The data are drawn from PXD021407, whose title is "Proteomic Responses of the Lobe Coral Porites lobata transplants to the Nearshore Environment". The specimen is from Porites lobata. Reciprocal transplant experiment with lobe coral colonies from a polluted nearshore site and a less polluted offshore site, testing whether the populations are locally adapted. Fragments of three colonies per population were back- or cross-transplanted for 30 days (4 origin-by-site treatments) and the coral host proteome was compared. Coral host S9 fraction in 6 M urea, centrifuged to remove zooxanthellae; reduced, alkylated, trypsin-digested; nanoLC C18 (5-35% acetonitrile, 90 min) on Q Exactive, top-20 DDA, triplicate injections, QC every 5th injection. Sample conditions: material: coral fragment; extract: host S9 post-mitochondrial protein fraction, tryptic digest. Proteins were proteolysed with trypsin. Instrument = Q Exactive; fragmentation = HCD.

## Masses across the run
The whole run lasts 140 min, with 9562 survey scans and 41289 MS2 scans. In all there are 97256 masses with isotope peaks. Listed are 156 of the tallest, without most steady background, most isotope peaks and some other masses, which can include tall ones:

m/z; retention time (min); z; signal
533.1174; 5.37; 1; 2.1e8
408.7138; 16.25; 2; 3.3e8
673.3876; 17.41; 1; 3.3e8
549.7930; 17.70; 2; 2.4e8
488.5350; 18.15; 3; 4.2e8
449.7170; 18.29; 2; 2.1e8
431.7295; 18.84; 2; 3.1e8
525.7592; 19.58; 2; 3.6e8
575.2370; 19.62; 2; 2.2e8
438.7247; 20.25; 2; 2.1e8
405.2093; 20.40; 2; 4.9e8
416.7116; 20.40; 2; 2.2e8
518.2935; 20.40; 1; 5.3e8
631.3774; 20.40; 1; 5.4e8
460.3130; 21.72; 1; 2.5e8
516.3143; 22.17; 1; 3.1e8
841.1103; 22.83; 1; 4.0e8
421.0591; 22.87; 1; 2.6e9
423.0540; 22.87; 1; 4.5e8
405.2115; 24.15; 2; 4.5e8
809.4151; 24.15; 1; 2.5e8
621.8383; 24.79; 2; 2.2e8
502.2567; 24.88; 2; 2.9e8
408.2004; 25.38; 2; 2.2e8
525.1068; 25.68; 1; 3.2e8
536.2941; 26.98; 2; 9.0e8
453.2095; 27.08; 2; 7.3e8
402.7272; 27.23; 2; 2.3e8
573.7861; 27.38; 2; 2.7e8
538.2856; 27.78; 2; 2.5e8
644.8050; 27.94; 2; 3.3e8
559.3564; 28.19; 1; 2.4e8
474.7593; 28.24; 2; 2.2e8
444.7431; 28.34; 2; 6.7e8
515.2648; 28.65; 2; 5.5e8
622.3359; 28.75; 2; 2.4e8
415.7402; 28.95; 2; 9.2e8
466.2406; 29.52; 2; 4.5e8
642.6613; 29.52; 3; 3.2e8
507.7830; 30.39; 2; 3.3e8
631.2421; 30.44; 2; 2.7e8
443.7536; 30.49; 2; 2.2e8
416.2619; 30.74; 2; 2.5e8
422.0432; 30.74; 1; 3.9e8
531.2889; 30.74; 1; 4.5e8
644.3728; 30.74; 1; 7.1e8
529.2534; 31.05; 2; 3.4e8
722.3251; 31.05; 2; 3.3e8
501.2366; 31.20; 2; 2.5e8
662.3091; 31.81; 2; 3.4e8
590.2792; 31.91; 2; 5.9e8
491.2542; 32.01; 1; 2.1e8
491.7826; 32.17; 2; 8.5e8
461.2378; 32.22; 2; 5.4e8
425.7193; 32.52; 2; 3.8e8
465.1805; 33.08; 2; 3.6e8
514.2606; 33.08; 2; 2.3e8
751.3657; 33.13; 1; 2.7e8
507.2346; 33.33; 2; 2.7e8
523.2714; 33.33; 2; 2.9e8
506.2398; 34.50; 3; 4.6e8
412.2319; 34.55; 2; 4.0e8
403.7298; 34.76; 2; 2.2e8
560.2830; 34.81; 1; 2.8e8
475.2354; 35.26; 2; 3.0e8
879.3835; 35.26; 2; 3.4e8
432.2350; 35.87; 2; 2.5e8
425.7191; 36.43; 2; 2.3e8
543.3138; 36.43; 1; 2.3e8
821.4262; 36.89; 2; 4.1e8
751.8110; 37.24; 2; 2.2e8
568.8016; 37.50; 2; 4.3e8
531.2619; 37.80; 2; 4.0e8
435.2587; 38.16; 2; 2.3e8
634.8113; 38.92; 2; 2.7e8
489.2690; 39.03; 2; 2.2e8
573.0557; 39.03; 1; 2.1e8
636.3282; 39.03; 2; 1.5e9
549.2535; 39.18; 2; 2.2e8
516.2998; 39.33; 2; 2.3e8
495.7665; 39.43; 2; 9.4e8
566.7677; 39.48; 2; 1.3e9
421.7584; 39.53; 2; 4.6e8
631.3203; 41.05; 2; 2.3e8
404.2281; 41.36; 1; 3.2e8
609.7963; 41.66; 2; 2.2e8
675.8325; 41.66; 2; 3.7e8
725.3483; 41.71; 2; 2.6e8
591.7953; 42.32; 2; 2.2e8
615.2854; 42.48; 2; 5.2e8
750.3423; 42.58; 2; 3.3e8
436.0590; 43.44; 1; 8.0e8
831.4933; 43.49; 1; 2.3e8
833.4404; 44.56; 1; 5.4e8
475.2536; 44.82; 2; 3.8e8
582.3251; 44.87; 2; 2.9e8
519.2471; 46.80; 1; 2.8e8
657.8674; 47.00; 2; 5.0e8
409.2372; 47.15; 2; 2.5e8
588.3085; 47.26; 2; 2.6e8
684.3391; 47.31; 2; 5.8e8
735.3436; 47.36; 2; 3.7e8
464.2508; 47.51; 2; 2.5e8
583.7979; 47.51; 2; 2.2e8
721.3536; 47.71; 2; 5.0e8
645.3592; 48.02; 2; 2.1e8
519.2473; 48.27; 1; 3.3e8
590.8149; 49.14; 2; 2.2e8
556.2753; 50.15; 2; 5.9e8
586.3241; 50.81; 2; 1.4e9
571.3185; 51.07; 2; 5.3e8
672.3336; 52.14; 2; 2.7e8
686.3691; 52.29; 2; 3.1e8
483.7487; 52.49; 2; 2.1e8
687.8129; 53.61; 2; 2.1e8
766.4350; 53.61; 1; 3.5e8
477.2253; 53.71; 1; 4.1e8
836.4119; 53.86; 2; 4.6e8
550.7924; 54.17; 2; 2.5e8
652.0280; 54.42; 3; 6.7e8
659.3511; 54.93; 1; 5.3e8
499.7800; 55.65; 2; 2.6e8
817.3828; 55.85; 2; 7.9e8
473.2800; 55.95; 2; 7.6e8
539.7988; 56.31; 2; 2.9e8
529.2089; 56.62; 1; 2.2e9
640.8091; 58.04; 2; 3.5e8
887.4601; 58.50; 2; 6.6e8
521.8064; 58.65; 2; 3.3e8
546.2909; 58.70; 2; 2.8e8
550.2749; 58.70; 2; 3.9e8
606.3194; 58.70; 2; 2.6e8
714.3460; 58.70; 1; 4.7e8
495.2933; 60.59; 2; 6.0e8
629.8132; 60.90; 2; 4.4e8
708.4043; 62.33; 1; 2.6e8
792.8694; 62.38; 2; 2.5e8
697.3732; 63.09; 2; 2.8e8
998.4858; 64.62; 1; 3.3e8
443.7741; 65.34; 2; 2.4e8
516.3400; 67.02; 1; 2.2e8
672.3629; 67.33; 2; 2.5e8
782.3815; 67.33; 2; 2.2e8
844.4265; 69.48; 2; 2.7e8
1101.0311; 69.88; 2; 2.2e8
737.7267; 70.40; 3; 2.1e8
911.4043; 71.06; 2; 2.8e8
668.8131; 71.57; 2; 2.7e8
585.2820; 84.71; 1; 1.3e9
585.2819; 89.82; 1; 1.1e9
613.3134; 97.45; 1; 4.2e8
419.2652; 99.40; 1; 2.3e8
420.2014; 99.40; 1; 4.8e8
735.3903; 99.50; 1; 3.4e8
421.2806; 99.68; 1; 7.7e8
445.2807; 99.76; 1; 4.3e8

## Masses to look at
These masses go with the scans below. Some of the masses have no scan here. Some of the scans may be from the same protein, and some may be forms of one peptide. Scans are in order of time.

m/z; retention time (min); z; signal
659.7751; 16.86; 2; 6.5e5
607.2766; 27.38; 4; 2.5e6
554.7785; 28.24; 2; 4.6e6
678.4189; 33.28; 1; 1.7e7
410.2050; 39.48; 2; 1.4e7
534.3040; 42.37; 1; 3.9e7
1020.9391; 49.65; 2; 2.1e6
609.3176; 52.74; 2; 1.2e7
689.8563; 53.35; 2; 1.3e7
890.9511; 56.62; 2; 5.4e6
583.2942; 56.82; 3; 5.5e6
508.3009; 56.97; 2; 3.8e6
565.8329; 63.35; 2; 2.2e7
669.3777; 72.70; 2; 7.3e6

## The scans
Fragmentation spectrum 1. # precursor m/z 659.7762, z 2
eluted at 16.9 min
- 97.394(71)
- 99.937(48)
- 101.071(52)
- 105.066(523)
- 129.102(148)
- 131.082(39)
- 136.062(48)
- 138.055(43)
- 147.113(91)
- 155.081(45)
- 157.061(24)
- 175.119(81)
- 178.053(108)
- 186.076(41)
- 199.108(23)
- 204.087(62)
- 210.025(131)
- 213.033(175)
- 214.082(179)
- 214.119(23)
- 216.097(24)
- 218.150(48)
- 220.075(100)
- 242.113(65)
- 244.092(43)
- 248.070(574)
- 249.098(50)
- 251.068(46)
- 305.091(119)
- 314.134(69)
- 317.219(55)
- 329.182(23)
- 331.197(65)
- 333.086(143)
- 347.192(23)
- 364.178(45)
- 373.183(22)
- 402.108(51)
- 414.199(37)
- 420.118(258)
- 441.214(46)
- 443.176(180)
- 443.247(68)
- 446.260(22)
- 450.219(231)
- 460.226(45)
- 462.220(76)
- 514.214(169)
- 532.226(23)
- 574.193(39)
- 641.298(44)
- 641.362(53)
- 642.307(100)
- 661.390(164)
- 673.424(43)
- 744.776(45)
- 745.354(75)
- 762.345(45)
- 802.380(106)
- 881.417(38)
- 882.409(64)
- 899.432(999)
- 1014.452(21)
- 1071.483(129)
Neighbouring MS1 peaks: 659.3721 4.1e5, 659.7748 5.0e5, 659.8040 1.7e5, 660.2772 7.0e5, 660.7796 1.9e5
Top hit: SC[Carbamidomethyl]GDPGSPTNGNR 0.99
Protein: Uncharacterized protein (PLOB_00001496, A0ABN8Q5H5)
Matched peaks:
- 97.394(71) [none]
- 99.937(48) [none]
- 101.071(52) [none]
- 105.066(523) [none]
- 129.102(148) [none]
- 131.082(39) [none]
- 136.062(48) [none]
- 138.055(43) [none]
- 147.113(91) [none]
- 155.081(45) [int PG]
- 157.061(24) [none]
- 175.119(81) [y1]
- 178.053(108) [none]
- 186.076(41) [none]
- 199.108(23) [int PT]
- 204.087(62) [none]
- 210.025(131) [none]
- 213.033(175) [none]
- 214.082(179) [none]
- 214.119(23) [none]
- 216.097(24) [int TN]
- 218.150(48) [none]
- 220.075(100) [a2]
- 242.113(65) [int PGS]
- 244.092(43) [none]
- 248.070(574) [b2]
- 249.098(50) [none]
- 251.068(46) [none]
- 305.091(119) [b3]
- 314.134(69) [none]
- 317.219(55) [none]
- 329.182(23) [none]
- 331.197(65) [none]
- 333.086(143) [int C[Carbamidomethyl]GD]
- 347.192(23) [none]
- 364.178(45) [y7-H2O(2+)]
- 373.183(22) [y7(2+)]
- 402.108(51) [b4-H2O]
- 414.199(37) [none]
- 420.118(258) [b4]
- 441.214(46) [y9-H2O(2+)]
- 443.176(180) [none]
- 443.247(68) [none]
- 446.260(22) [none]
- 450.219(231) [y9(2+)]
- 460.226(45) [y4]
- 462.220(76) [none]
- 514.214(169) [none]
- 532.226(23) [none]
- 574.193(39) [b6]
- 641.298(44) [y6-NH3]
- 641.362(53) [none]
- 642.307(100) [none]
- 661.390(164) [none]
- 673.424(43) [none]
- 744.776(45) [none]
- 745.354(75) [y7]
- 762.345(45) [none]
- 802.380(106) [y8]
- 881.417(38) [y9-H2O]
- 882.409(64) [y9-NH3]
- 899.432(999) [y9]
- 1014.452(21) [y10]
- 1071.483(129) [y11]

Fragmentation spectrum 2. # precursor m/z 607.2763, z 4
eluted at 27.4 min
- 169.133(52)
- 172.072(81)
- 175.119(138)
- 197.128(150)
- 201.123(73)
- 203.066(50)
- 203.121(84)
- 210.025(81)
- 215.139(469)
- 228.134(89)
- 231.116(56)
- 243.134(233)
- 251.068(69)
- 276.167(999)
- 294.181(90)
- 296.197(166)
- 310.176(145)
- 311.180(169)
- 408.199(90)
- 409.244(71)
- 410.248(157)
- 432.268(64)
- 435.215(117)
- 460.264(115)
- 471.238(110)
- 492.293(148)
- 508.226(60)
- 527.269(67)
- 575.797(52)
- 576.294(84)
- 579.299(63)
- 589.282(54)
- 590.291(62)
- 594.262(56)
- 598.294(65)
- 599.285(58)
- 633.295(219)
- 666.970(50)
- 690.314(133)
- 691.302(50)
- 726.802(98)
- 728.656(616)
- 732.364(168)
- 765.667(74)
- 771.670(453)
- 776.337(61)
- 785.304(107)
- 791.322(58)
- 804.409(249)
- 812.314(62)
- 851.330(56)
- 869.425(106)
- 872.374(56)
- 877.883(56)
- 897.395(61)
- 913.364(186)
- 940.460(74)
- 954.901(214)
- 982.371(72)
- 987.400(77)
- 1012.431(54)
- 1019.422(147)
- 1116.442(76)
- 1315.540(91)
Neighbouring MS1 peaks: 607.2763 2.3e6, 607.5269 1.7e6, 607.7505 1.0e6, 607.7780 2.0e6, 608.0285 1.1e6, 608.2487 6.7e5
Top hit: IEDASRPETDDEQAHVNQDTR 0.99
Protein: Aspartate--tRNA ligase, cytoplasmic (PLOB_00044549, A0ABN8PK44)
Matched peaks:
- 169.133(52) [none]
- 172.072(81) [none]
- 175.119(138) [y1]
- 197.128(150) [none]
- 201.123(73) [none]
- 203.066(50) [none]
- 203.121(84) [none]
- 210.025(81) [none]
- 215.139(469) [a2]
- 228.134(89) [none]
- 231.116(56) [none]
- 243.134(233) [b2]
- 251.068(69) [none]
- 276.167(999) [y2]
- 294.181(90) [none]
- 296.197(166) [none]
- 310.176(145) [none]
- 311.180(169) [none]
- 408.199(90) [none]
- 409.244(71) [none]
- 410.248(157) [none]
- 432.268(64) [none]
- 435.215(117) [y7(2+)]
- 460.264(115) [none]
- 471.238(110) [none]
- 492.293(148) [none]
- 508.226(60) [none]
- 527.269(67) [none]
- 575.797(52) [none]
- 576.294(84) [none]
- 579.299(63) [none]
- 589.282(54) [none]
- 590.291(62) [none]
- 594.262(56) [none]
- 598.294(65) [none]
- 599.285(58) [y10(2+)]
- 633.295(219) [y5]
- 666.970(50) [none]
- 690.314(133) [y18(3+)]
- 691.302(50) [none]
- 726.802(98) [none]
- 728.656(616) [y19(3+)]
- 732.364(168) [y6]
- 765.667(74) [none]
- 771.670(453) [y20(3+)]
- 776.337(61) [none]
- 785.304(107) [none]
- 791.322(58) [none]
- 804.409(249) [none]
- 812.314(62) [none]
- 851.330(56) [none]
- 869.425(106) [y7]
- 872.374(56) [none]
- 877.883(56) [y15(2+)]
- 897.395(61) [b16(2+)]
- 913.364(186) [none]
- 940.460(74) [y8]
- 954.901(214) [none]
- 982.371(72) [none]
- 987.400(77) [none]
- 1012.431(54) [none]
- 1019.422(147) [none]
- 1116.442(76) [none]
- 1315.540(91) [none]

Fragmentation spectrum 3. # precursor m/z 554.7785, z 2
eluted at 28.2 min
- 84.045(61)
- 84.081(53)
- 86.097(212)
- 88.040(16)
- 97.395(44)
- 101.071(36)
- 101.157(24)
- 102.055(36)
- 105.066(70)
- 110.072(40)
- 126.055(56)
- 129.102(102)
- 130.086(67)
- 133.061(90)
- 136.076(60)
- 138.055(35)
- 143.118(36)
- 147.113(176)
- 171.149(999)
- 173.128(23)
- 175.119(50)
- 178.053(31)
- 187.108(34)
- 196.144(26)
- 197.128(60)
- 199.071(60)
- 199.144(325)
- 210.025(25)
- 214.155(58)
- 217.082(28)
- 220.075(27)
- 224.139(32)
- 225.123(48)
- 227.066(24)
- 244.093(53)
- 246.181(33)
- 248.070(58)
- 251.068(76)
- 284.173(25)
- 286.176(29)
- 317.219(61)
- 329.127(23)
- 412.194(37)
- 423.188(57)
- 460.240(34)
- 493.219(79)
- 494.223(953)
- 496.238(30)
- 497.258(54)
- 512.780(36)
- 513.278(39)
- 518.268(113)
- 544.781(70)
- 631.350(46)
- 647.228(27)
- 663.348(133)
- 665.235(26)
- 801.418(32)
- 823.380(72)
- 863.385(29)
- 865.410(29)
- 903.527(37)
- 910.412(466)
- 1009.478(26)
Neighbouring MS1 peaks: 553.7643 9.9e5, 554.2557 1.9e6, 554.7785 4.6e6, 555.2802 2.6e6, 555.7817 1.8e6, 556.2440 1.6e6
Top hit: VVSC[Carbamidomethyl]SC[Carbamidomethyl]VAVK 0.99
Protein: 40S ribosomal protein S12 (PLOB_00004998, A0ABN8QH71)
Matched peaks:
- 84.045(61) [none]
- 84.081(53) [immonium K-NH3]
- 86.097(212) [none]
- 88.040(16) [none]
- 97.395(44) [none]
- 101.071(36) [none]
- 101.157(24) [none]
- 102.055(36) [none]
- 105.066(70) [none]
- 110.072(40) [none]
- 126.055(56) [none]
- 129.102(102) [y1-H2O]
- 130.086(67) [y1-NH3]
- 133.061(90) [none]
- 136.076(60) [none]
- 138.055(35) [none]
- 143.118(36) [none]
- 147.113(176) [y1]
- 171.149(999) [a2]
- 173.128(23) [none]
- 175.119(50) [none]
- 178.053(31) [none]
- 187.108(34) [int VS]
- 196.144(26) [none]
- 197.128(60) [none]
- 199.071(60) [none]
- 199.144(325) [b2]
- 210.025(25) [none]
- 214.155(58) [none]
- 217.082(28) [none]
- 220.075(27) [int SC[Carbamidomethyl]-CO]
- 224.139(32) [none]
- 225.123(48) [none]
- 227.066(24) [none]
- 244.093(53) [none]
- 246.181(33) [y2]
- 248.070(58) [int SC[Carbamidomethyl]]
- 251.068(76) [none]
- 284.173(25) [none]
- 286.176(29) [b3]
- 317.219(61) [y3]
- 329.127(23) [none]
- 412.194(37) [y7(2+)]
- 423.188(57) [none]
- 460.240(34) [none]
- 493.219(79) [none]
- 494.223(953) [none]
- 496.238(30) [y9-H2O(2+)]
- 497.258(54) [none]
- 512.780(36) [none]
- 513.278(39) [none]
- 518.268(113) [none]
- 544.781(70) [none]
- 631.350(46) [none]
- 647.228(27) [none]
- 663.348(133) [y6]
- 665.235(26) [none]
- 801.418(32) [none]
- 823.380(72) [y7]
- 863.385(29) [none]
- 865.410(29) [none]
- 903.527(37) [none]
- 910.412(466) [y8]
- 1009.478(26) [y9]

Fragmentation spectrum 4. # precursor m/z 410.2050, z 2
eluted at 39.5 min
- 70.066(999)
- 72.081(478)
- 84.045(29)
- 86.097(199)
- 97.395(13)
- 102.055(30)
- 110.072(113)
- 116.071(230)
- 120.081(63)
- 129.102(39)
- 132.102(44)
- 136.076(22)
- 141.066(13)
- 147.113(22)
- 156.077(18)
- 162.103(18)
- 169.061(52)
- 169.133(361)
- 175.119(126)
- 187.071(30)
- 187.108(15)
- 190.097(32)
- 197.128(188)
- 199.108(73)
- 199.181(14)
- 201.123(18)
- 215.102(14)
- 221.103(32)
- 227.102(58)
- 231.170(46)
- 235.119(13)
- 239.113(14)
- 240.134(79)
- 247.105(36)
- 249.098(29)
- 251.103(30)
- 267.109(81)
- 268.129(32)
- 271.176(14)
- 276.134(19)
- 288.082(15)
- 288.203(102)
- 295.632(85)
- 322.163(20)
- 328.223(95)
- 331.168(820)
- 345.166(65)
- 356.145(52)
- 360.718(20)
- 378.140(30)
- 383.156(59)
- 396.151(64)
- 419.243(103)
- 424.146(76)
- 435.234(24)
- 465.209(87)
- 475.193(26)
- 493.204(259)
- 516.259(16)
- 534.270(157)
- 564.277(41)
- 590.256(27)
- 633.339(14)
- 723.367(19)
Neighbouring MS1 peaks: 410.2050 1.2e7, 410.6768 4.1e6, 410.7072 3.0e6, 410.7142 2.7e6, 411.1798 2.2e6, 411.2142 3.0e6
Top hit: EGVDMLR 0.99
Protein: Aspartate--tRNA ligase, cytoplasmic (PLOB_00044549, A0ABN8PK44)
Matched peaks:
- 70.066(999) [none]
- 72.081(478) [immonium V]
- 84.045(29) [immonium E-H2O]
- 86.097(199) [immonium L/I]
- 97.395(13) [none]
- 102.055(30) [a1]
- 110.072(113) [none]
- 116.071(230) [none]
- 120.081(63) [none]
- 129.102(39) [none]
- 132.102(44) [none]
- 136.076(22) [none]
- 141.066(13) [none]
- 147.113(22) [none]
- 156.077(18) [none]
- 162.103(18) [none]
- 169.061(52) [b2-H2O]
- 169.133(361) [none]
- 175.119(126) [y1]
- 187.071(30) [b2]
- 187.108(15) [none]
- 190.097(32) [none]
- 197.128(188) [none]
- 199.108(73) [none]
- 199.181(14) [none]
- 201.123(18) [none]
- 215.102(14) [none]
- 221.103(32) [none]
- 227.102(58) [none]
- 231.170(46) [none]
- 235.119(13) [none]
- 239.113(14) [none]
- 240.134(79) [none]
- 247.105(36) [none]
- 249.098(29) [none]
- 251.103(30) [none]
- 267.109(81) [none]
- 268.129(32) [b3-H2O]
- 271.176(14) [y2-NH3]
- 276.134(19) [none]
- 288.082(15) [none]
- 288.203(102) [y2]
- 295.632(85) [none]
- 322.163(20) [none]
- 328.223(95) [none]
- 331.168(820) [none]
- 345.166(65) [none]
- 356.145(52) [none]
- 360.718(20) [none]
- 378.140(30) [none]
- 383.156(59) [b4-H2O]
- 396.151(64) [none]
- 419.243(103) [y3]
- 424.146(76) [none]
- 435.234(24) [none]
- 465.209(87) [none]
- 475.193(26) [none]
- 493.204(259) [none]
- 516.259(16) [y4-H2O]
- 534.270(157) [y4]
- 564.277(41) [none]
- 590.256(27) [none]
- 633.339(14) [y5]
- 723.367(19) [none]

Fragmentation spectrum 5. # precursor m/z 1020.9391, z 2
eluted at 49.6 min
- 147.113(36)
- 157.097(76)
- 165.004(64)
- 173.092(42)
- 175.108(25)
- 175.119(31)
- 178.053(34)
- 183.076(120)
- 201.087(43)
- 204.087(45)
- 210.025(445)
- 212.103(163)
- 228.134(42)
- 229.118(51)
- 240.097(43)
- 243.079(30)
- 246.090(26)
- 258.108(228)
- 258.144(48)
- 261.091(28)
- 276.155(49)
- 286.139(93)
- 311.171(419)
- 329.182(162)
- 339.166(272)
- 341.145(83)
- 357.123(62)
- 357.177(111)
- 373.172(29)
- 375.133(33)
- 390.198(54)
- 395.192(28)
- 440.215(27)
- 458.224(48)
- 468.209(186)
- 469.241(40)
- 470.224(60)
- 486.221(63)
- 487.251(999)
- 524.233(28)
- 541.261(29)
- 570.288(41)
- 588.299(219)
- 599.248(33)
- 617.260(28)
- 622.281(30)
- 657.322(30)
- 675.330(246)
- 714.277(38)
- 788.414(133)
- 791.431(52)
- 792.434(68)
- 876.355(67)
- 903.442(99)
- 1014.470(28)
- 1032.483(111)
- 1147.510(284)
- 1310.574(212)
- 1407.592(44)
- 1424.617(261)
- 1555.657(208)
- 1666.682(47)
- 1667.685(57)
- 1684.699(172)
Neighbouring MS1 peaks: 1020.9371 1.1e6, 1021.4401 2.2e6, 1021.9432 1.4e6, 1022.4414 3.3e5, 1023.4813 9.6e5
Top hit: EAGVEMNYDEDLSTPNEK 0.99
Protein: Aspartate--tRNA ligase, cytoplasmic (PLOB_00044549, A0ABN8PK44)
Matched peaks:
- 147.113(36) [y1]
- 157.097(76) [int GV]
- 165.004(64) [none]
- 173.092(42) [a2]
- 175.108(25) [none]
- 175.119(31) [none]
- 178.053(34) [none]
- 183.076(120) [b2-H2O]
- 201.087(43) [b2]
- 204.087(45) [none]
- 210.025(445) [none]
- 212.103(163) [int PN]
- 228.134(42) [int AGV]
- 229.118(51) [int VE]
- 240.097(43) [b3-H2O]
- 243.079(30) [int EM-H2O]
- 246.090(26) [int MN]
- 258.108(228) [b3]
- 258.144(48) [y2-H2O]
- 261.091(28) [int EM]
- 276.155(49) [y2]
- 286.139(93) [int GVE]
- 311.171(419) [none]
- 329.182(162) [a4]
- 339.166(272) [b4-H2O]
- 341.145(83) [int PNE]
- 357.123(62) [int EMN-H2O]
- 357.177(111) [b4]
- 373.172(29) [y3-NH3]
- 375.133(33) [int EMN]
- 390.198(54) [y3]
- 395.192(28) [none]
- 440.215(27) [none]
- 458.224(48) [a5]
- 468.209(186) [b5-H2O]
- 469.241(40) [y4-H2O]
- 470.224(60) [y4-NH3]
- 486.221(63) [b5]
- 487.251(999) [y4]
- 524.233(28) [none]
- 541.261(29) [none]
- 570.288(41) [y5-H2O]
- 588.299(219) [y5]
- 599.248(33) [b6-H2O]
- 617.260(28) [b6]
- 622.281(30) [none]
- 657.322(30) [y6-H2O]
- 675.330(246) [y6]
- 714.277(38) [b7-NH3]
- 788.414(133) [y7]
- 791.431(52) [none]
- 792.434(68) [none]
- 876.355(67) [b8-H2O]
- 903.442(99) [y8]
- 1014.470(28) [y9-H2O]
- 1032.483(111) [y9]
- 1147.510(284) [y10]
- 1310.574(212) [y11]
- 1407.592(44) [y12-NH3]
- 1424.617(261) [y12]
- 1555.657(208) [y13]
- 1666.682(47) [y14-H2O]
- 1667.685(57) [y14-NH3]
- 1684.699(172) [y14]

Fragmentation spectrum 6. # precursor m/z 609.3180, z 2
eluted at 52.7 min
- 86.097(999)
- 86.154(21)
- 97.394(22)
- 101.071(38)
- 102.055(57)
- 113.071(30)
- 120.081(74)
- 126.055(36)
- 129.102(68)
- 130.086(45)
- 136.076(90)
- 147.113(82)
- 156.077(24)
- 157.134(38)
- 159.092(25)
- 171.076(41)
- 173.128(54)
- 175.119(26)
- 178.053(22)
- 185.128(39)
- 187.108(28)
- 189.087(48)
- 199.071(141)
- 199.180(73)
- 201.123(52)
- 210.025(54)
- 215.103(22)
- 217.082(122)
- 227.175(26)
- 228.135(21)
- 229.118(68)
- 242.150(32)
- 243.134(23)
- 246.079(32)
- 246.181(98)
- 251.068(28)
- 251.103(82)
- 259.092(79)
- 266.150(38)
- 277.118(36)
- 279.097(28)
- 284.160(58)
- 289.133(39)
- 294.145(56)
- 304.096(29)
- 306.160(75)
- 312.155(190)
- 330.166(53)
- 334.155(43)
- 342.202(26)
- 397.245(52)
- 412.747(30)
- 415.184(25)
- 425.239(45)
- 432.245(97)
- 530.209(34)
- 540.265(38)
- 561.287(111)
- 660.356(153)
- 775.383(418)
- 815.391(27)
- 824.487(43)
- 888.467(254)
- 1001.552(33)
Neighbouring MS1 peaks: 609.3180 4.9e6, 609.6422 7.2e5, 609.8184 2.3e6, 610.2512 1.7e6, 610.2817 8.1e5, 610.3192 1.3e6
Top hit: ESIIDVEGEVK 0.99
Protein: Aspartate--tRNA ligase, cytoplasmic (PLOB_00044549, A0ABN8PK44)
Matched peaks:
- 86.097(999) [immonium L/I]
- 86.154(21) [none]
- 97.394(22) [none]
- 101.071(38) [none]
- 102.055(57) [a1]
- 113.071(30) [none]
- 120.081(74) [none]
- 126.055(36) [none]
- 129.102(68) [y1-H2O]
- 130.086(45) [y1-NH3]
- 136.076(90) [none]
- 147.113(82) [y1]
- 156.077(24) [none]
- 157.134(38) [none]
- 159.092(25) [none]
- 171.076(41) [none]
- 173.128(54) [int SI-CO]
- 175.119(26) [none]
- 178.053(22) [none]
- 185.128(39) [none]
- 187.108(28) [int DV-CO]
- 189.087(48) [a2]
- 199.071(141) [b2-H2O]
- 199.180(73) [int II-CO]
- 201.123(52) [int SI]
- 210.025(54) [none]
- 215.103(22) [int DV]
- 217.082(122) [b2]
- 227.175(26) [int II]
- 228.135(21) [none]
- 229.118(68) [int ID]
- 242.150(32) [none]
- 243.134(23) [none]
- 246.079(32) [none]
- 246.181(98) [y2]
- 251.068(28) [none]
- 251.103(82) [none]
- 259.092(79) [none]
- 266.150(38) [none]
- 277.118(36) [none]
- 279.097(28) [none]
- 284.160(58) [none]
- 289.133(39) [none]
- 294.145(56) [none]
- 304.096(29) [none]
- 306.160(75) [none]
- 312.155(190) [b3-H2O]
- 330.166(53) [b3]
- 334.155(43) [none]
- 342.202(26) [int IID]
- 397.245(52) [none]
- 412.747(30) [none]
- 415.184(25) [int VEGE]
- 425.239(45) [b4-H2O]
- 432.245(97) [y4]
- 530.209(34) [none]
- 540.265(38) [b5-H2O]
- 561.287(111) [y5]
- 660.356(153) [y6]
- 775.383(418) [y7]
- 815.391(27) [none]
- 824.487(43) [none]
- 888.467(254) [y8]
- 1001.552(33) [y9]

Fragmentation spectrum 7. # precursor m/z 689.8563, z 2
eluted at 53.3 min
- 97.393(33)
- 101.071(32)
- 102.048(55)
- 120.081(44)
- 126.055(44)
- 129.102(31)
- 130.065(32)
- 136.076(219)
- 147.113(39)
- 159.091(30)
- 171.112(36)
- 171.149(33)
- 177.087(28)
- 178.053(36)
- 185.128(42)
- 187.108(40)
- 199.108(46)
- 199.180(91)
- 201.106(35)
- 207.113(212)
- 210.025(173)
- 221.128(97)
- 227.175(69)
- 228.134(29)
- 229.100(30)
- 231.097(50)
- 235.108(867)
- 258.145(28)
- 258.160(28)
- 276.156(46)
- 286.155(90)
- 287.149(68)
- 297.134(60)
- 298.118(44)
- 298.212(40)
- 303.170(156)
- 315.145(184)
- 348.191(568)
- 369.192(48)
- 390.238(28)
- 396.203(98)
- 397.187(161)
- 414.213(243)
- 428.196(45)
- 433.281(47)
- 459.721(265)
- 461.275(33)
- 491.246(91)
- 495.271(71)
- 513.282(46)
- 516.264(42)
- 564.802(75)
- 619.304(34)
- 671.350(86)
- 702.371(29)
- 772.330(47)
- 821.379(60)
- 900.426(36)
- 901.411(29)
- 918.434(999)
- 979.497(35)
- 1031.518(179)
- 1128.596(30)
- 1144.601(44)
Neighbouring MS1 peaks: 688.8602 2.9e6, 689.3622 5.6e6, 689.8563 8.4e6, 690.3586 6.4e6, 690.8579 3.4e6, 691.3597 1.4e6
Top hit: YAILPMAQSQEK 0.99
Protein: Aspartate--tRNA ligase, cytoplasmic (PLOB_00044549, A0ABN8PK44)
Matched peaks:
- 97.393(33) [none]
- 101.071(32) [immonium Q]
- 102.048(55) [none]
- 120.081(44) [none]
- 126.055(44) [none]
- 129.102(31) [y1-H2O]
- 130.065(32) [none]
- 136.076(219) [immonium Y]
- 147.113(39) [y1]
- 159.091(30) [none]
- 171.112(36) [none]
- 171.149(33) [none]
- 177.087(28) [none]
- 178.053(36) [none]
- 185.128(42) [int AI]
- 187.108(40) [none]
- 199.108(46) [none]
- 199.180(91) [int IL-CO]
- 201.106(35) [int PM-CO]
- 207.113(212) [a2]
- 210.025(173) [none]
- 221.128(97) [none]
- 227.175(69) [int IL]
- 228.134(29) [none]
- 229.100(30) [int PM]
- 231.097(50) [none]
- 235.108(867) [b2]
- 258.145(28) [y2-H2O]
- 258.160(28) [none]
- 276.156(46) [y2]
- 286.155(90) [none]
- 287.149(68) [none]
- 297.134(60) [none]
- 298.118(44) [none]
- 298.212(40) [int AIL]
- 303.170(156) [none]
- 315.145(184) [none]
- 348.191(568) [b3]
- 369.192(48) [none]
- 390.238(28) [none]
- 396.203(98) [none]
- 397.187(161) [none]
- 414.213(243) [none]
- 428.196(45) [int PMAQ]
- 433.281(47) [a4]
- 459.721(265) [y8(2+)]
- 461.275(33) [b4]
- 491.246(91) [y4]
- 495.271(71) [none]
- 513.282(46) [none]
- 516.264(42) [y9(2+)]
- 564.802(75) [none]
- 619.304(34) [y5]
- 671.350(86) [none]
- 702.371(29) [none]
- 772.330(47) [none]
- 821.379(60) [y7]
- 900.426(36) [y8-H2O]
- 901.411(29) [y8-NH3]
- 918.434(999) [y8]
- 979.497(35) [none]
- 1031.518(179) [y9]
- 1128.596(30) [none]
- 1144.601(44) [y10]

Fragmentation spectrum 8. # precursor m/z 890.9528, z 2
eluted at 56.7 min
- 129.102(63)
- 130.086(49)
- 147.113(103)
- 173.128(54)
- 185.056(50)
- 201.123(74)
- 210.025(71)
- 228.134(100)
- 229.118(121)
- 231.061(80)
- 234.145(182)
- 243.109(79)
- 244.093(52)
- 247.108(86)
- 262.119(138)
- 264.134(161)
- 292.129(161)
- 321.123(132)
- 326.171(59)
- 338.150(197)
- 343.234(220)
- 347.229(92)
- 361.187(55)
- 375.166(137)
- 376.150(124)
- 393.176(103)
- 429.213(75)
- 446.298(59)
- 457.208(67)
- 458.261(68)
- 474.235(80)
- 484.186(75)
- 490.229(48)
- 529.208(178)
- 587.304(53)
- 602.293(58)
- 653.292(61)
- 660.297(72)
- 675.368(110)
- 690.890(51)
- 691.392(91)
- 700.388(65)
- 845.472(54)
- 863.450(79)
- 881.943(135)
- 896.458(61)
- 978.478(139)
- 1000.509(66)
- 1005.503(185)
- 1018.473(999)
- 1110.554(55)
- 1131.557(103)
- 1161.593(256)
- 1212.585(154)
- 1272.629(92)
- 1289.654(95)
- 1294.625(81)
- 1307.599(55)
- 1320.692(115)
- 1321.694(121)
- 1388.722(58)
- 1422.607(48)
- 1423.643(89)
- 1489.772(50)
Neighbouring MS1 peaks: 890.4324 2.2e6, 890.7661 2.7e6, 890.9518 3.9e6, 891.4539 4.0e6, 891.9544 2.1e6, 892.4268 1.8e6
Top hit: QYTVQGVC[Carbamidomethyl]AVNDVISK 0.99
Protein: Aspartate--tRNA ligase, cytoplasmic (PLOB_00044549, A0ABN8PK44)
Matched peaks:
- 129.102(63) [y1-H2O]
- 130.086(49) [y1-NH3]
- 147.113(103) [y1]
- 173.128(54) [none]
- 185.056(50) [none]
- 201.123(74) [none]
- 210.025(71) [none]
- 228.134(100) [none]
- 229.118(121) [none]
- 231.061(80) [none]
- 234.145(182) [y2]
- 243.109(79) [none]
- 244.093(52) [none]
- 247.108(86) [none]
- 262.119(138) [none]
- 264.134(161) [a2]
- 292.129(161) [b2]
- 321.123(132) [none]
- 326.171(59) [none]
- 338.150(197) [none]
- 343.234(220) [none]
- 347.229(92) [y3]
- 361.187(55) [none]
- 375.166(137) [b3-H2O]
- 376.150(124) [b3-NH3]
- 393.176(103) [b3]
- 429.213(75) [none]
- 446.298(59) [y4]
- 457.208(67) [none]
- 458.261(68) [none]
- 474.235(80) [b4-H2O]
- 484.186(75) [none]
- 490.229(48) [none]
- 529.208(178) [none]
- 587.304(53) [none]
- 602.293(58) [b5-H2O]
- 653.292(61) [none]
- 660.297(72) [b6-NH3]
- 675.368(110) [y6]
- 690.890(51) [none]
- 691.392(91) [none]
- 700.388(65) [none]
- 845.472(54) [y8]
- 863.450(79) [none]
- 881.943(135) [parent-H2O(2+)]
- 896.458(61) [none]
- 978.478(139) [none]
- 1000.509(66) [none]
- 1005.503(185) [y9]
- 1018.473(999) [none]
- 1110.554(55) [none]
- 1131.557(103) [none]
- 1161.593(256) [y11]
- 1212.585(154) [none]
- 1272.629(92) [y12-NH3]
- 1289.654(95) [y12]
- 1294.625(81) [none]
- 1307.599(55) [none]
- 1320.692(115) [none]
- 1321.694(121) [none]
- 1388.722(58) [y13]
- 1422.607(48) [none]
- 1423.643(89) [none]
- 1489.772(50) [y14]

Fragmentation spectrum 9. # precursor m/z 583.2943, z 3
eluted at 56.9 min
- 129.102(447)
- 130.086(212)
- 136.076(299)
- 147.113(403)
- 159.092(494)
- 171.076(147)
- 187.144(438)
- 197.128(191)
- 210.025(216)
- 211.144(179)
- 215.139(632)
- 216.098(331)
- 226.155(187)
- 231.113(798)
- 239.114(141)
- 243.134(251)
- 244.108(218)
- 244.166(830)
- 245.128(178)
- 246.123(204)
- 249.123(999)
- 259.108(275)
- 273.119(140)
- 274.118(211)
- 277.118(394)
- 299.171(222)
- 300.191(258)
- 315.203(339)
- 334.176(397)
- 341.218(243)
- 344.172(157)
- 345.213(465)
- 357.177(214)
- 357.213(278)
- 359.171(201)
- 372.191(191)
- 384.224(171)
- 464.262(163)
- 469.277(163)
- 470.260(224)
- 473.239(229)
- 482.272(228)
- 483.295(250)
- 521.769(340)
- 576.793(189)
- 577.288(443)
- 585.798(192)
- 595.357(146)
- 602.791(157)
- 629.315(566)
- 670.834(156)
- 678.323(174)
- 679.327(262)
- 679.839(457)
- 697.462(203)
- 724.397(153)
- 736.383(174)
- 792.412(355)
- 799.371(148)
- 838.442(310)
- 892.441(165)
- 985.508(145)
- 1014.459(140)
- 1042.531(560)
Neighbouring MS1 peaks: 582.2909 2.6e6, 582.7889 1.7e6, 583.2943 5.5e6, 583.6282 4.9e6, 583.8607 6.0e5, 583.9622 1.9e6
Top hit: EFLTSQGFNEIHTPK 0.99
Protein: Aspartate--tRNA ligase, cytoplasmic (PLOB_00044549, A0ABN8PK44)
Matched peaks:
- 129.102(447) [y1-H2O]
- 130.086(212) [y1-NH3]
- 136.076(299) [none]
- 147.113(403) [y1]
- 159.092(494) [none]
- 171.076(147) [none]
- 187.144(438) [int LT-CO]
- 197.128(191) [int LT-H2O]
- 210.025(216) [none]
- 211.144(179) [none]
- 215.139(632) [int LT]
- 216.098(331) [int SQ]
- 226.155(187) [y2-H2O]
- 231.113(798) [none]
- 239.114(141) [int HT]
- 243.134(251) [int EI]
- 244.108(218) [none]
- 244.166(830) [y2]
- 245.128(178) [none]
- 246.123(204) [none]
- 249.123(999) [a2]
- 259.108(275) [b2-H2O]
- 273.119(140) [int SQG]
- 274.118(211) [none]
- 277.118(394) [b2]
- 299.171(222) [none]
- 300.191(258) [none]
- 315.203(339) [none]
- 334.176(397) [none]
- 341.218(243) [none]
- 344.172(157) [none]
- 345.213(465) [y3]
- 357.177(214) [int NEI]
- 357.213(278) [none]
- 359.171(201) [none]
- 372.191(191) [b3-H2O]
- 384.224(171) [none]
- 464.262(163) [y4-H2O]
- 469.277(163) [none]
- 470.260(224) [none]
- 473.239(229) [b4-H2O]
- 482.272(228) [y4]
- 483.295(250) [none]
- 521.769(340) [y9(2+)]
- 576.793(189) [y10-H2O(2+)]
- 577.288(443) [parent-H2O(3+)]
- 585.798(192) [y10(2+)]
- 595.357(146) [y5]
- 602.791(157) [none]
- 629.315(566) [y11(2+)]
- 670.834(156) [y12-H2O(2+)]
- 678.323(174) [none]
- 679.327(262) [none]
- 679.839(457) [y12(2+)]
- 697.462(203) [none]
- 724.397(153) [y6]
- 736.383(174) [y13(2+)]
- 792.412(355) [none]
- 799.371(148) [none]
- 838.442(310) [y7]
- 892.441(165) [none]
- 985.508(145) [y8]
- 1014.459(140) [none]
- 1042.531(560) [y9]

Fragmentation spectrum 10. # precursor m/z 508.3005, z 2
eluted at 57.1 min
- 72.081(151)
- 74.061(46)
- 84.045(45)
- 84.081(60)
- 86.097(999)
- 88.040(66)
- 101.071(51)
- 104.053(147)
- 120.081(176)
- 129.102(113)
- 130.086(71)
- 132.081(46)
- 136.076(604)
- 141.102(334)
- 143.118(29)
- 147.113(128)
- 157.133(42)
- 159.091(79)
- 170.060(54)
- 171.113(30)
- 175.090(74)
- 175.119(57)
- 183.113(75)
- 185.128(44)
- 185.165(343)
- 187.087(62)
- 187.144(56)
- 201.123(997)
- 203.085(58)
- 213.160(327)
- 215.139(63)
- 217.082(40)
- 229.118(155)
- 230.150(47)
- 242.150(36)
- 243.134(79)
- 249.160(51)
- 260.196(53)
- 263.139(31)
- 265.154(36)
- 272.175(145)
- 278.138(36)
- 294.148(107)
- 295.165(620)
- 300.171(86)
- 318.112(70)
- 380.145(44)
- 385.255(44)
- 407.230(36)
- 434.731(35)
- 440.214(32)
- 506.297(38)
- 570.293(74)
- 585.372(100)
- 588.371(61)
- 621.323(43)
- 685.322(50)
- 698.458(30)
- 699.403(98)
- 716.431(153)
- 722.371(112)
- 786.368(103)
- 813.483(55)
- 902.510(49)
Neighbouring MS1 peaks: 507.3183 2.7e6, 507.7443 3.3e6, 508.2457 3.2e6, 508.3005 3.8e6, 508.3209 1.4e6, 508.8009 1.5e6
Top hit: LWQNTLLK 0.99
Protein: Uncharacterized protein (PLOB_00018012, A0ABN8RFY4)
Matched peaks:
- 72.081(151) [none]
- 74.061(46) [immonium T]
- 84.045(45) [immonium Q-NH3]
- 84.081(60) [immonium K-NH3]
- 86.097(999) [immonium L/I]
- 88.040(66) [none]
- 101.071(51) [immonium Q]
- 104.053(147) [none]
- 120.081(176) [none]
- 129.102(113) [y1-H2O]
- 130.086(71) [y1-NH3]
- 132.081(46) [none]
- 136.076(604) [none]
- 141.102(334) [none]
- 143.118(29) [none]
- 147.113(128) [y1]
- 157.133(42) [none]
- 159.091(79) [immonium W]
- 170.060(54) [none]
- 171.113(30) [none]
- 175.090(74) [none]
- 175.119(57) [none]
- 183.113(75) [none]
- 185.128(44) [none]
- 185.165(343) [none]
- 187.087(62) [none]
- 187.144(56) [none]
- 201.123(997) [none]
- 203.085(58) [none]
- 213.160(327) [none]
- 215.139(63) [none]
- 217.082(40) [none]
- 229.118(155) [none]
- 230.150(47) [none]
- 242.150(36) [none]
- 243.134(79) [none]
- 249.160(51) [none]
- 260.196(53) [y2]
- 263.139(31) [none]
- 265.154(36) [none]
- 272.175(145) [a2]
- 278.138(36) [none]
- 294.148(107) [none]
- 295.165(620) [none]
- 300.171(86) [b2]
- 318.112(70) [none]
- 380.145(44) [none]
- 385.255(44) [none]
- 407.230(36) [none]
- 434.731(35) [none]
- 440.214(32) [none]
- 506.297(38) [none]
- 570.293(74) [none]
- 585.372(100) [none]
- 588.371(61) [y5]
- 621.323(43) [none]
- 685.322(50) [none]
- 698.458(30) [none]
- 699.403(98) [y6-NH3]
- 716.431(153) [y6]
- 722.371(112) [none]
- 786.368(103) [none]
- 813.483(55) [none]
- 902.510(49) [y7]
Probably co-isolated: MADISIPIR (2+, m/z 508.28): y1 175.119, b2 203.085, b3 318.112, y3 385.255, y5 585.372, y6 698.458, y7 813.483

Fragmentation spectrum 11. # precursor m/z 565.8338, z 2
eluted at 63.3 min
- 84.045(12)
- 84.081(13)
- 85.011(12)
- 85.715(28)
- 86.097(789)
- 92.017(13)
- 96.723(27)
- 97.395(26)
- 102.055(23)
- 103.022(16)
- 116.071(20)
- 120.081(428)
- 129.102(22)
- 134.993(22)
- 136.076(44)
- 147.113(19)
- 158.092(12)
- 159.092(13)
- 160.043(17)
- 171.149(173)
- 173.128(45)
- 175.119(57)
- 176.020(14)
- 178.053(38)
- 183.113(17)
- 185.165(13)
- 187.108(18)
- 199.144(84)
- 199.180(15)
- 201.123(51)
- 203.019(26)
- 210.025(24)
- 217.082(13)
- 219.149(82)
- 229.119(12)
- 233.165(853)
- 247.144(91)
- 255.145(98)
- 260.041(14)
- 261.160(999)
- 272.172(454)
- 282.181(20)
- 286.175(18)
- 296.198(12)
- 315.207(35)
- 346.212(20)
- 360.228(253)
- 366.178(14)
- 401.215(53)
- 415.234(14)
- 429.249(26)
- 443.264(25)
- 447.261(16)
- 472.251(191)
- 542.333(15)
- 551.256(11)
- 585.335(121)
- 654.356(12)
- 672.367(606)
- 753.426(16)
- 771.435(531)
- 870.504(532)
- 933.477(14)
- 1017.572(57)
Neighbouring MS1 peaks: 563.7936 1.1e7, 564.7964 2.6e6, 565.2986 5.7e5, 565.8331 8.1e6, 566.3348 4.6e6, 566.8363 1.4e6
Top hit: IFVVSLAEPR 0.99
Protein: Aspartate--tRNA ligase, cytoplasmic (PLOB_00044549, A0ABN8PK44)
Matched peaks:
- 84.045(12) [immonium E-H2O]
- 84.081(13) [none]
- 85.011(12) [none]
- 85.715(28) [none]
- 86.097(789) [immonium L/I]
- 92.017(13) [none]
- 96.723(27) [none]
- 97.395(26) [none]
- 102.055(23) [immonium E]
- 103.022(16) [none]
- 116.071(20) [none]
- 120.081(428) [immonium F]
- 129.102(22) [none]
- 134.993(22) [none]
- 136.076(44) [none]
- 147.113(19) [none]
- 158.092(12) [y1-NH3]
- 159.092(13) [none]
- 160.043(17) [none]
- 171.149(173) [int VV-CO]
- 173.128(45) [int SL-CO]
- 175.119(57) [y1]
- 176.020(14) [none]
- 178.053(38) [none]
- 183.113(17) [int SL-H2O]
- 185.165(13) [none]
- 187.108(18) [int VS]
- 199.144(84) [int VV]
- 199.180(15) [none]
- 201.123(51) [int SL]
- 203.019(26) [none]
- 210.025(24) [none]
- 217.082(13) [none]
- 219.149(82) [int FV-CO]
- 229.119(12) [none]
- 233.165(853) [a2]
- 247.144(91) [int FV]
- 255.145(98) [y2-NH3]
- 260.041(14) [none]
- 261.160(999) [b2]
- 272.172(454) [y2]
- 282.181(20) [none]
- 286.175(18) [int VVS]
- 296.198(12) [none]
- 315.207(35) [none]
- 346.212(20) [int FVV]
- 360.228(253) [b3]
- 366.178(14) [none]
- 401.215(53) [y3]
- 415.234(14) [none]
- 429.249(26) [none]
- 443.264(25) [none]
- 447.261(16) [none]
- 472.251(191) [y4]
- 542.333(15) [none]
- 551.256(11) [none]
- 585.335(121) [y5]
- 654.356(12) [y6-H2O]
- 672.367(606) [y6]
- 753.426(16) [y7-H2O]
- 771.435(531) [y7]
- 870.504(532) [y8]
- 933.477(14) [none]
- 1017.572(57) [y9]

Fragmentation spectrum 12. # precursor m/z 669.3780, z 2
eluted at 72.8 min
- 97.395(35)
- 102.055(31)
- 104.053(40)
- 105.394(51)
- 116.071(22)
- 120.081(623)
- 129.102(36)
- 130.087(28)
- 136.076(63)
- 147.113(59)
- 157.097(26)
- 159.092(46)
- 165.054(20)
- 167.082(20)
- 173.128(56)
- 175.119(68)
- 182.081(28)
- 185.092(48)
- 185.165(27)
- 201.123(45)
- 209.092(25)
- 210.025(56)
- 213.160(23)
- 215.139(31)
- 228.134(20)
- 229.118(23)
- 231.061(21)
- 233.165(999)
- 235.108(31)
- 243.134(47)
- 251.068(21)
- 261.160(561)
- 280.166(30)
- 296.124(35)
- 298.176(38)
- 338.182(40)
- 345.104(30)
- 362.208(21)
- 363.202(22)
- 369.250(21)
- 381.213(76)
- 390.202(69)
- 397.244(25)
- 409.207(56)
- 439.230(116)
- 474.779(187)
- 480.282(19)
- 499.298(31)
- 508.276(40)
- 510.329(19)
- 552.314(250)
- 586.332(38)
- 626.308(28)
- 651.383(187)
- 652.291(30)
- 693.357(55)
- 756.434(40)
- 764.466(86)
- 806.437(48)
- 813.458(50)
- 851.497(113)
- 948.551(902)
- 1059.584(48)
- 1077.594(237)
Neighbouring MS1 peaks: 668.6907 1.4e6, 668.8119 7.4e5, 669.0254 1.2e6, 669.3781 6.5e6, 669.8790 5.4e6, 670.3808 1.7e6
Top hit: FLEPSLVLTYR 0.99
Protein: Aspartate--tRNA ligase, cytoplasmic (PLOB_00044549, A0ABN8PK44)
Matched peaks:
- 97.395(35) [none]
- 102.055(31) [immonium E]
- 104.053(40) [none]
- 105.394(51) [none]
- 116.071(22) [none]
- 120.081(623) [immonium F]
- 129.102(36) [none]
- 130.087(28) [none]
- 136.076(63) [immonium Y]
- 147.113(59) [none]
- 157.097(26) [int PS-CO]
- 159.092(46) [none]
- 165.054(20) [none]
- 167.082(20) [int PS-H2O]
- 173.128(56) [int SL-CO]
- 175.119(68) [y1]
- 182.081(28) [none]
- 185.092(48) [int PS]
- 185.165(27) [int LV-CO]
- 201.123(45) [int SL]
- 209.092(25) [none]
- 210.025(56) [none]
- 213.160(23) [int LV]
- 215.139(31) [int LT]
- 228.134(20) [none]
- 229.118(23) [none]
- 231.061(21) [none]
- 233.165(999) [a2]
- 235.108(31) [none]
- 243.134(47) [int LE]
- 251.068(21) [none]
- 261.160(561) [b2]
- 280.166(30) [int PSL-H2O]
- 296.124(35) [none]
- 298.176(38) [int PSL]
- 338.182(40) [y2]
- 345.104(30) [none]
- 362.208(21) [a3]
- 363.202(22) [none]
- 369.250(21) [none]
- 381.213(76) [none]
- 390.202(69) [b3]
- 397.244(25) [int PSLV]
- 409.207(56) [none]
- 439.230(116) [y3]
- 474.779(187) [y8(2+)]
- 480.282(19) [none]
- 499.298(31) [none]
- 508.276(40) [none]
- 510.329(19) [int PSLVL]
- 552.314(250) [y4]
- 586.332(38) [none]
- 626.308(28) [none]
- 651.383(187) [y5]
- 652.291(30) [none]
- 693.357(55) [none]
- 756.434(40) [none]
- 764.466(86) [y6]
- 806.437(48) [none]
- 813.458(50) [none]
- 851.497(113) [y7]
- 948.551(902) [y8]
- 1059.584(48) [y9-H2O]
- 1077.594(237) [y9]

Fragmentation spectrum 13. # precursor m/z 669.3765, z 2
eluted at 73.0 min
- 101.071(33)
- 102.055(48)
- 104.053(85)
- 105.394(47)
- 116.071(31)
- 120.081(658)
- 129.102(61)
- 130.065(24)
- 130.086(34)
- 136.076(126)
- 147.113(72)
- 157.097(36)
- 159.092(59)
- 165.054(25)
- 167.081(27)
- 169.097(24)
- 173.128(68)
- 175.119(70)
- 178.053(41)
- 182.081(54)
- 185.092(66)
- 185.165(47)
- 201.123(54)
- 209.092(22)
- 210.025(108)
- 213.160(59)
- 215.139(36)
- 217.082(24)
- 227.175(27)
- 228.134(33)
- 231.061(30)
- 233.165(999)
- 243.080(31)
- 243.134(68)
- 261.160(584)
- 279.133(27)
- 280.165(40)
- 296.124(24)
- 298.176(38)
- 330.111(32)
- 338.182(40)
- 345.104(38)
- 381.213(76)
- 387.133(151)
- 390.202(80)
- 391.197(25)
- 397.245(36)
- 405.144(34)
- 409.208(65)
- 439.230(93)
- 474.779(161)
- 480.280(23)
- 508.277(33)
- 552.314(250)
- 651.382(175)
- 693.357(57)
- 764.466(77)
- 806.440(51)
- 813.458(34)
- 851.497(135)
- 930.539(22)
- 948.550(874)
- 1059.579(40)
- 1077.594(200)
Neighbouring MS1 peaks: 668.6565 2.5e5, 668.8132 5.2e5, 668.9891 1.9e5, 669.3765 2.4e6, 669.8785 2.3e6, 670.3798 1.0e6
The same precursor as scan 12 and at about the same time. The peaks in common include that scan's y3, y4, y5, y6, y7, y8, y8(2+) and y9.
Top hit: FLEPSLVLTYR 0.99
Protein: Aspartate--tRNA ligase, cytoplasmic (PLOB_00044549, A0ABN8PK44)
Matched peaks:
- 101.071(33) [none]
- 102.055(48) [immonium E]
- 104.053(85) [none]
- 105.394(47) [none]
- 116.071(31) [none]
- 120.081(658) [immonium F]
- 129.102(61) [none]
- 130.065(24) [none]
- 130.086(34) [none]
- 136.076(126) [immonium Y]
- 147.113(72) [none]
- 157.097(36) [int PS-CO]
- 159.092(59) [none]
- 165.054(25) [none]
- 167.081(27) [int PS-H2O]
- 169.097(24) [none]
- 173.128(68) [int SL-CO]
- 175.119(70) [y1]
- 178.053(41) [none]
- 182.081(54) [none]
- 185.092(66) [int PS]
- 185.165(47) [int LV-CO]
- 201.123(54) [int SL]
- 209.092(22) [none]
- 210.025(108) [none]
- 213.160(59) [int LV]
- 215.139(36) [int LT]
- 217.082(24) [none]
- 227.175(27) [none]
- 228.134(33) [none]
- 231.061(30) [none]
- 233.165(999) [a2]
- 243.080(31) [none]
- 243.134(68) [int LE]
- 261.160(584) [b2]
- 279.133(27) [none]
- 280.165(40) [int PSL-H2O]
- 296.124(24) [none]
- 298.176(38) [int PSL]
- 330.111(32) [none]
- 338.182(40) [y2]
- 345.104(38) [none]
- 381.213(76) [none]
- 387.133(151) [none]
- 390.202(80) [b3]
- 391.197(25) [none]
- 397.245(36) [int PSLV]
- 405.144(34) [none]
- 409.208(65) [none]
- 439.230(93) [y3]
- 474.779(161) [y8(2+)]
- 480.280(23) [none]
- 508.277(33) [none]
- 552.314(250) [y4]
- 651.382(175) [y5]
- 693.357(57) [none]
- 764.466(77) [y6]
- 806.440(51) [none]
- 813.458(34) [none]
- 851.497(135) [y7]
- 930.539(22) [y8-H2O]
- 948.550(874) [y8]
- 1059.579(40) [y9-H2O]
- 1077.594(200) [y9]

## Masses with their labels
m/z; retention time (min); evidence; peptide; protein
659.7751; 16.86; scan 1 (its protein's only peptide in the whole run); SC[Carbamidomethyl]GDPGSPTNGNR; Uncharacterized protein (A0ABN8Q5H5) (rests on one peptide)
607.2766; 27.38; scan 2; IEDASRPETDDEQAHVNQDTR; Aspartate--tRNA ligase, cytoplasmic (A0ABN8PK44)
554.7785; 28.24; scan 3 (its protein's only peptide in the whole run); VVSC[Carbamidomethyl]SC[Carbamidomethyl]VAVK; 40S ribosomal protein S12 (A0ABN8QH71) (rests on one peptide)
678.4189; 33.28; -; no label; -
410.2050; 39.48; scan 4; EGVDMLR; Aspartate--tRNA ligase, cytoplasmic (A0ABN8PK44)
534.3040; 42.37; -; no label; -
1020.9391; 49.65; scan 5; EAGVEMNYDEDLSTPNEK; Aspartate--tRNA ligase, cytoplasmic (A0ABN8PK44)
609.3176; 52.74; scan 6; ESIIDVEGEVK; Aspartate--tRNA ligase, cytoplasmic (A0ABN8PK44)
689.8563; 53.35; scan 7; YAILPMAQSQEK; Aspartate--tRNA ligase, cytoplasmic (A0ABN8PK44)
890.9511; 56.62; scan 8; QYTVQGVC[Carbamidomethyl]AVNDVISK; Aspartate--tRNA ligase, cytoplasmic (A0ABN8PK44)
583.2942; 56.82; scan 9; EFLTSQGFNEIHTPK; Aspartate--tRNA ligase, cytoplasmic (A0ABN8PK44)
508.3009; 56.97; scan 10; LWQNTLLK; Uncharacterized protein (A0ABN8RFY4)
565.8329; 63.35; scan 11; IFVVSLAEPR; Aspartate--tRNA ligase, cytoplasmic (A0ABN8PK44)
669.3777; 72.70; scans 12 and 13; FLEPSLVLTYR; Aspartate--tRNA ligase, cytoplasmic (A0ABN8PK44)

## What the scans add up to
- Scans 2, 4, 5, 6, 7, 8, 9, 11, 12 and 13: 9 peptides of Aspartate--tRNA ligase, cytoplasmic (PLOB_00044549, A0ABN8PK44). These scans cover residues 103-114, 158-173, 185-195, 216-225, 230-250, 279-293 and 410-445 of its 572 residues.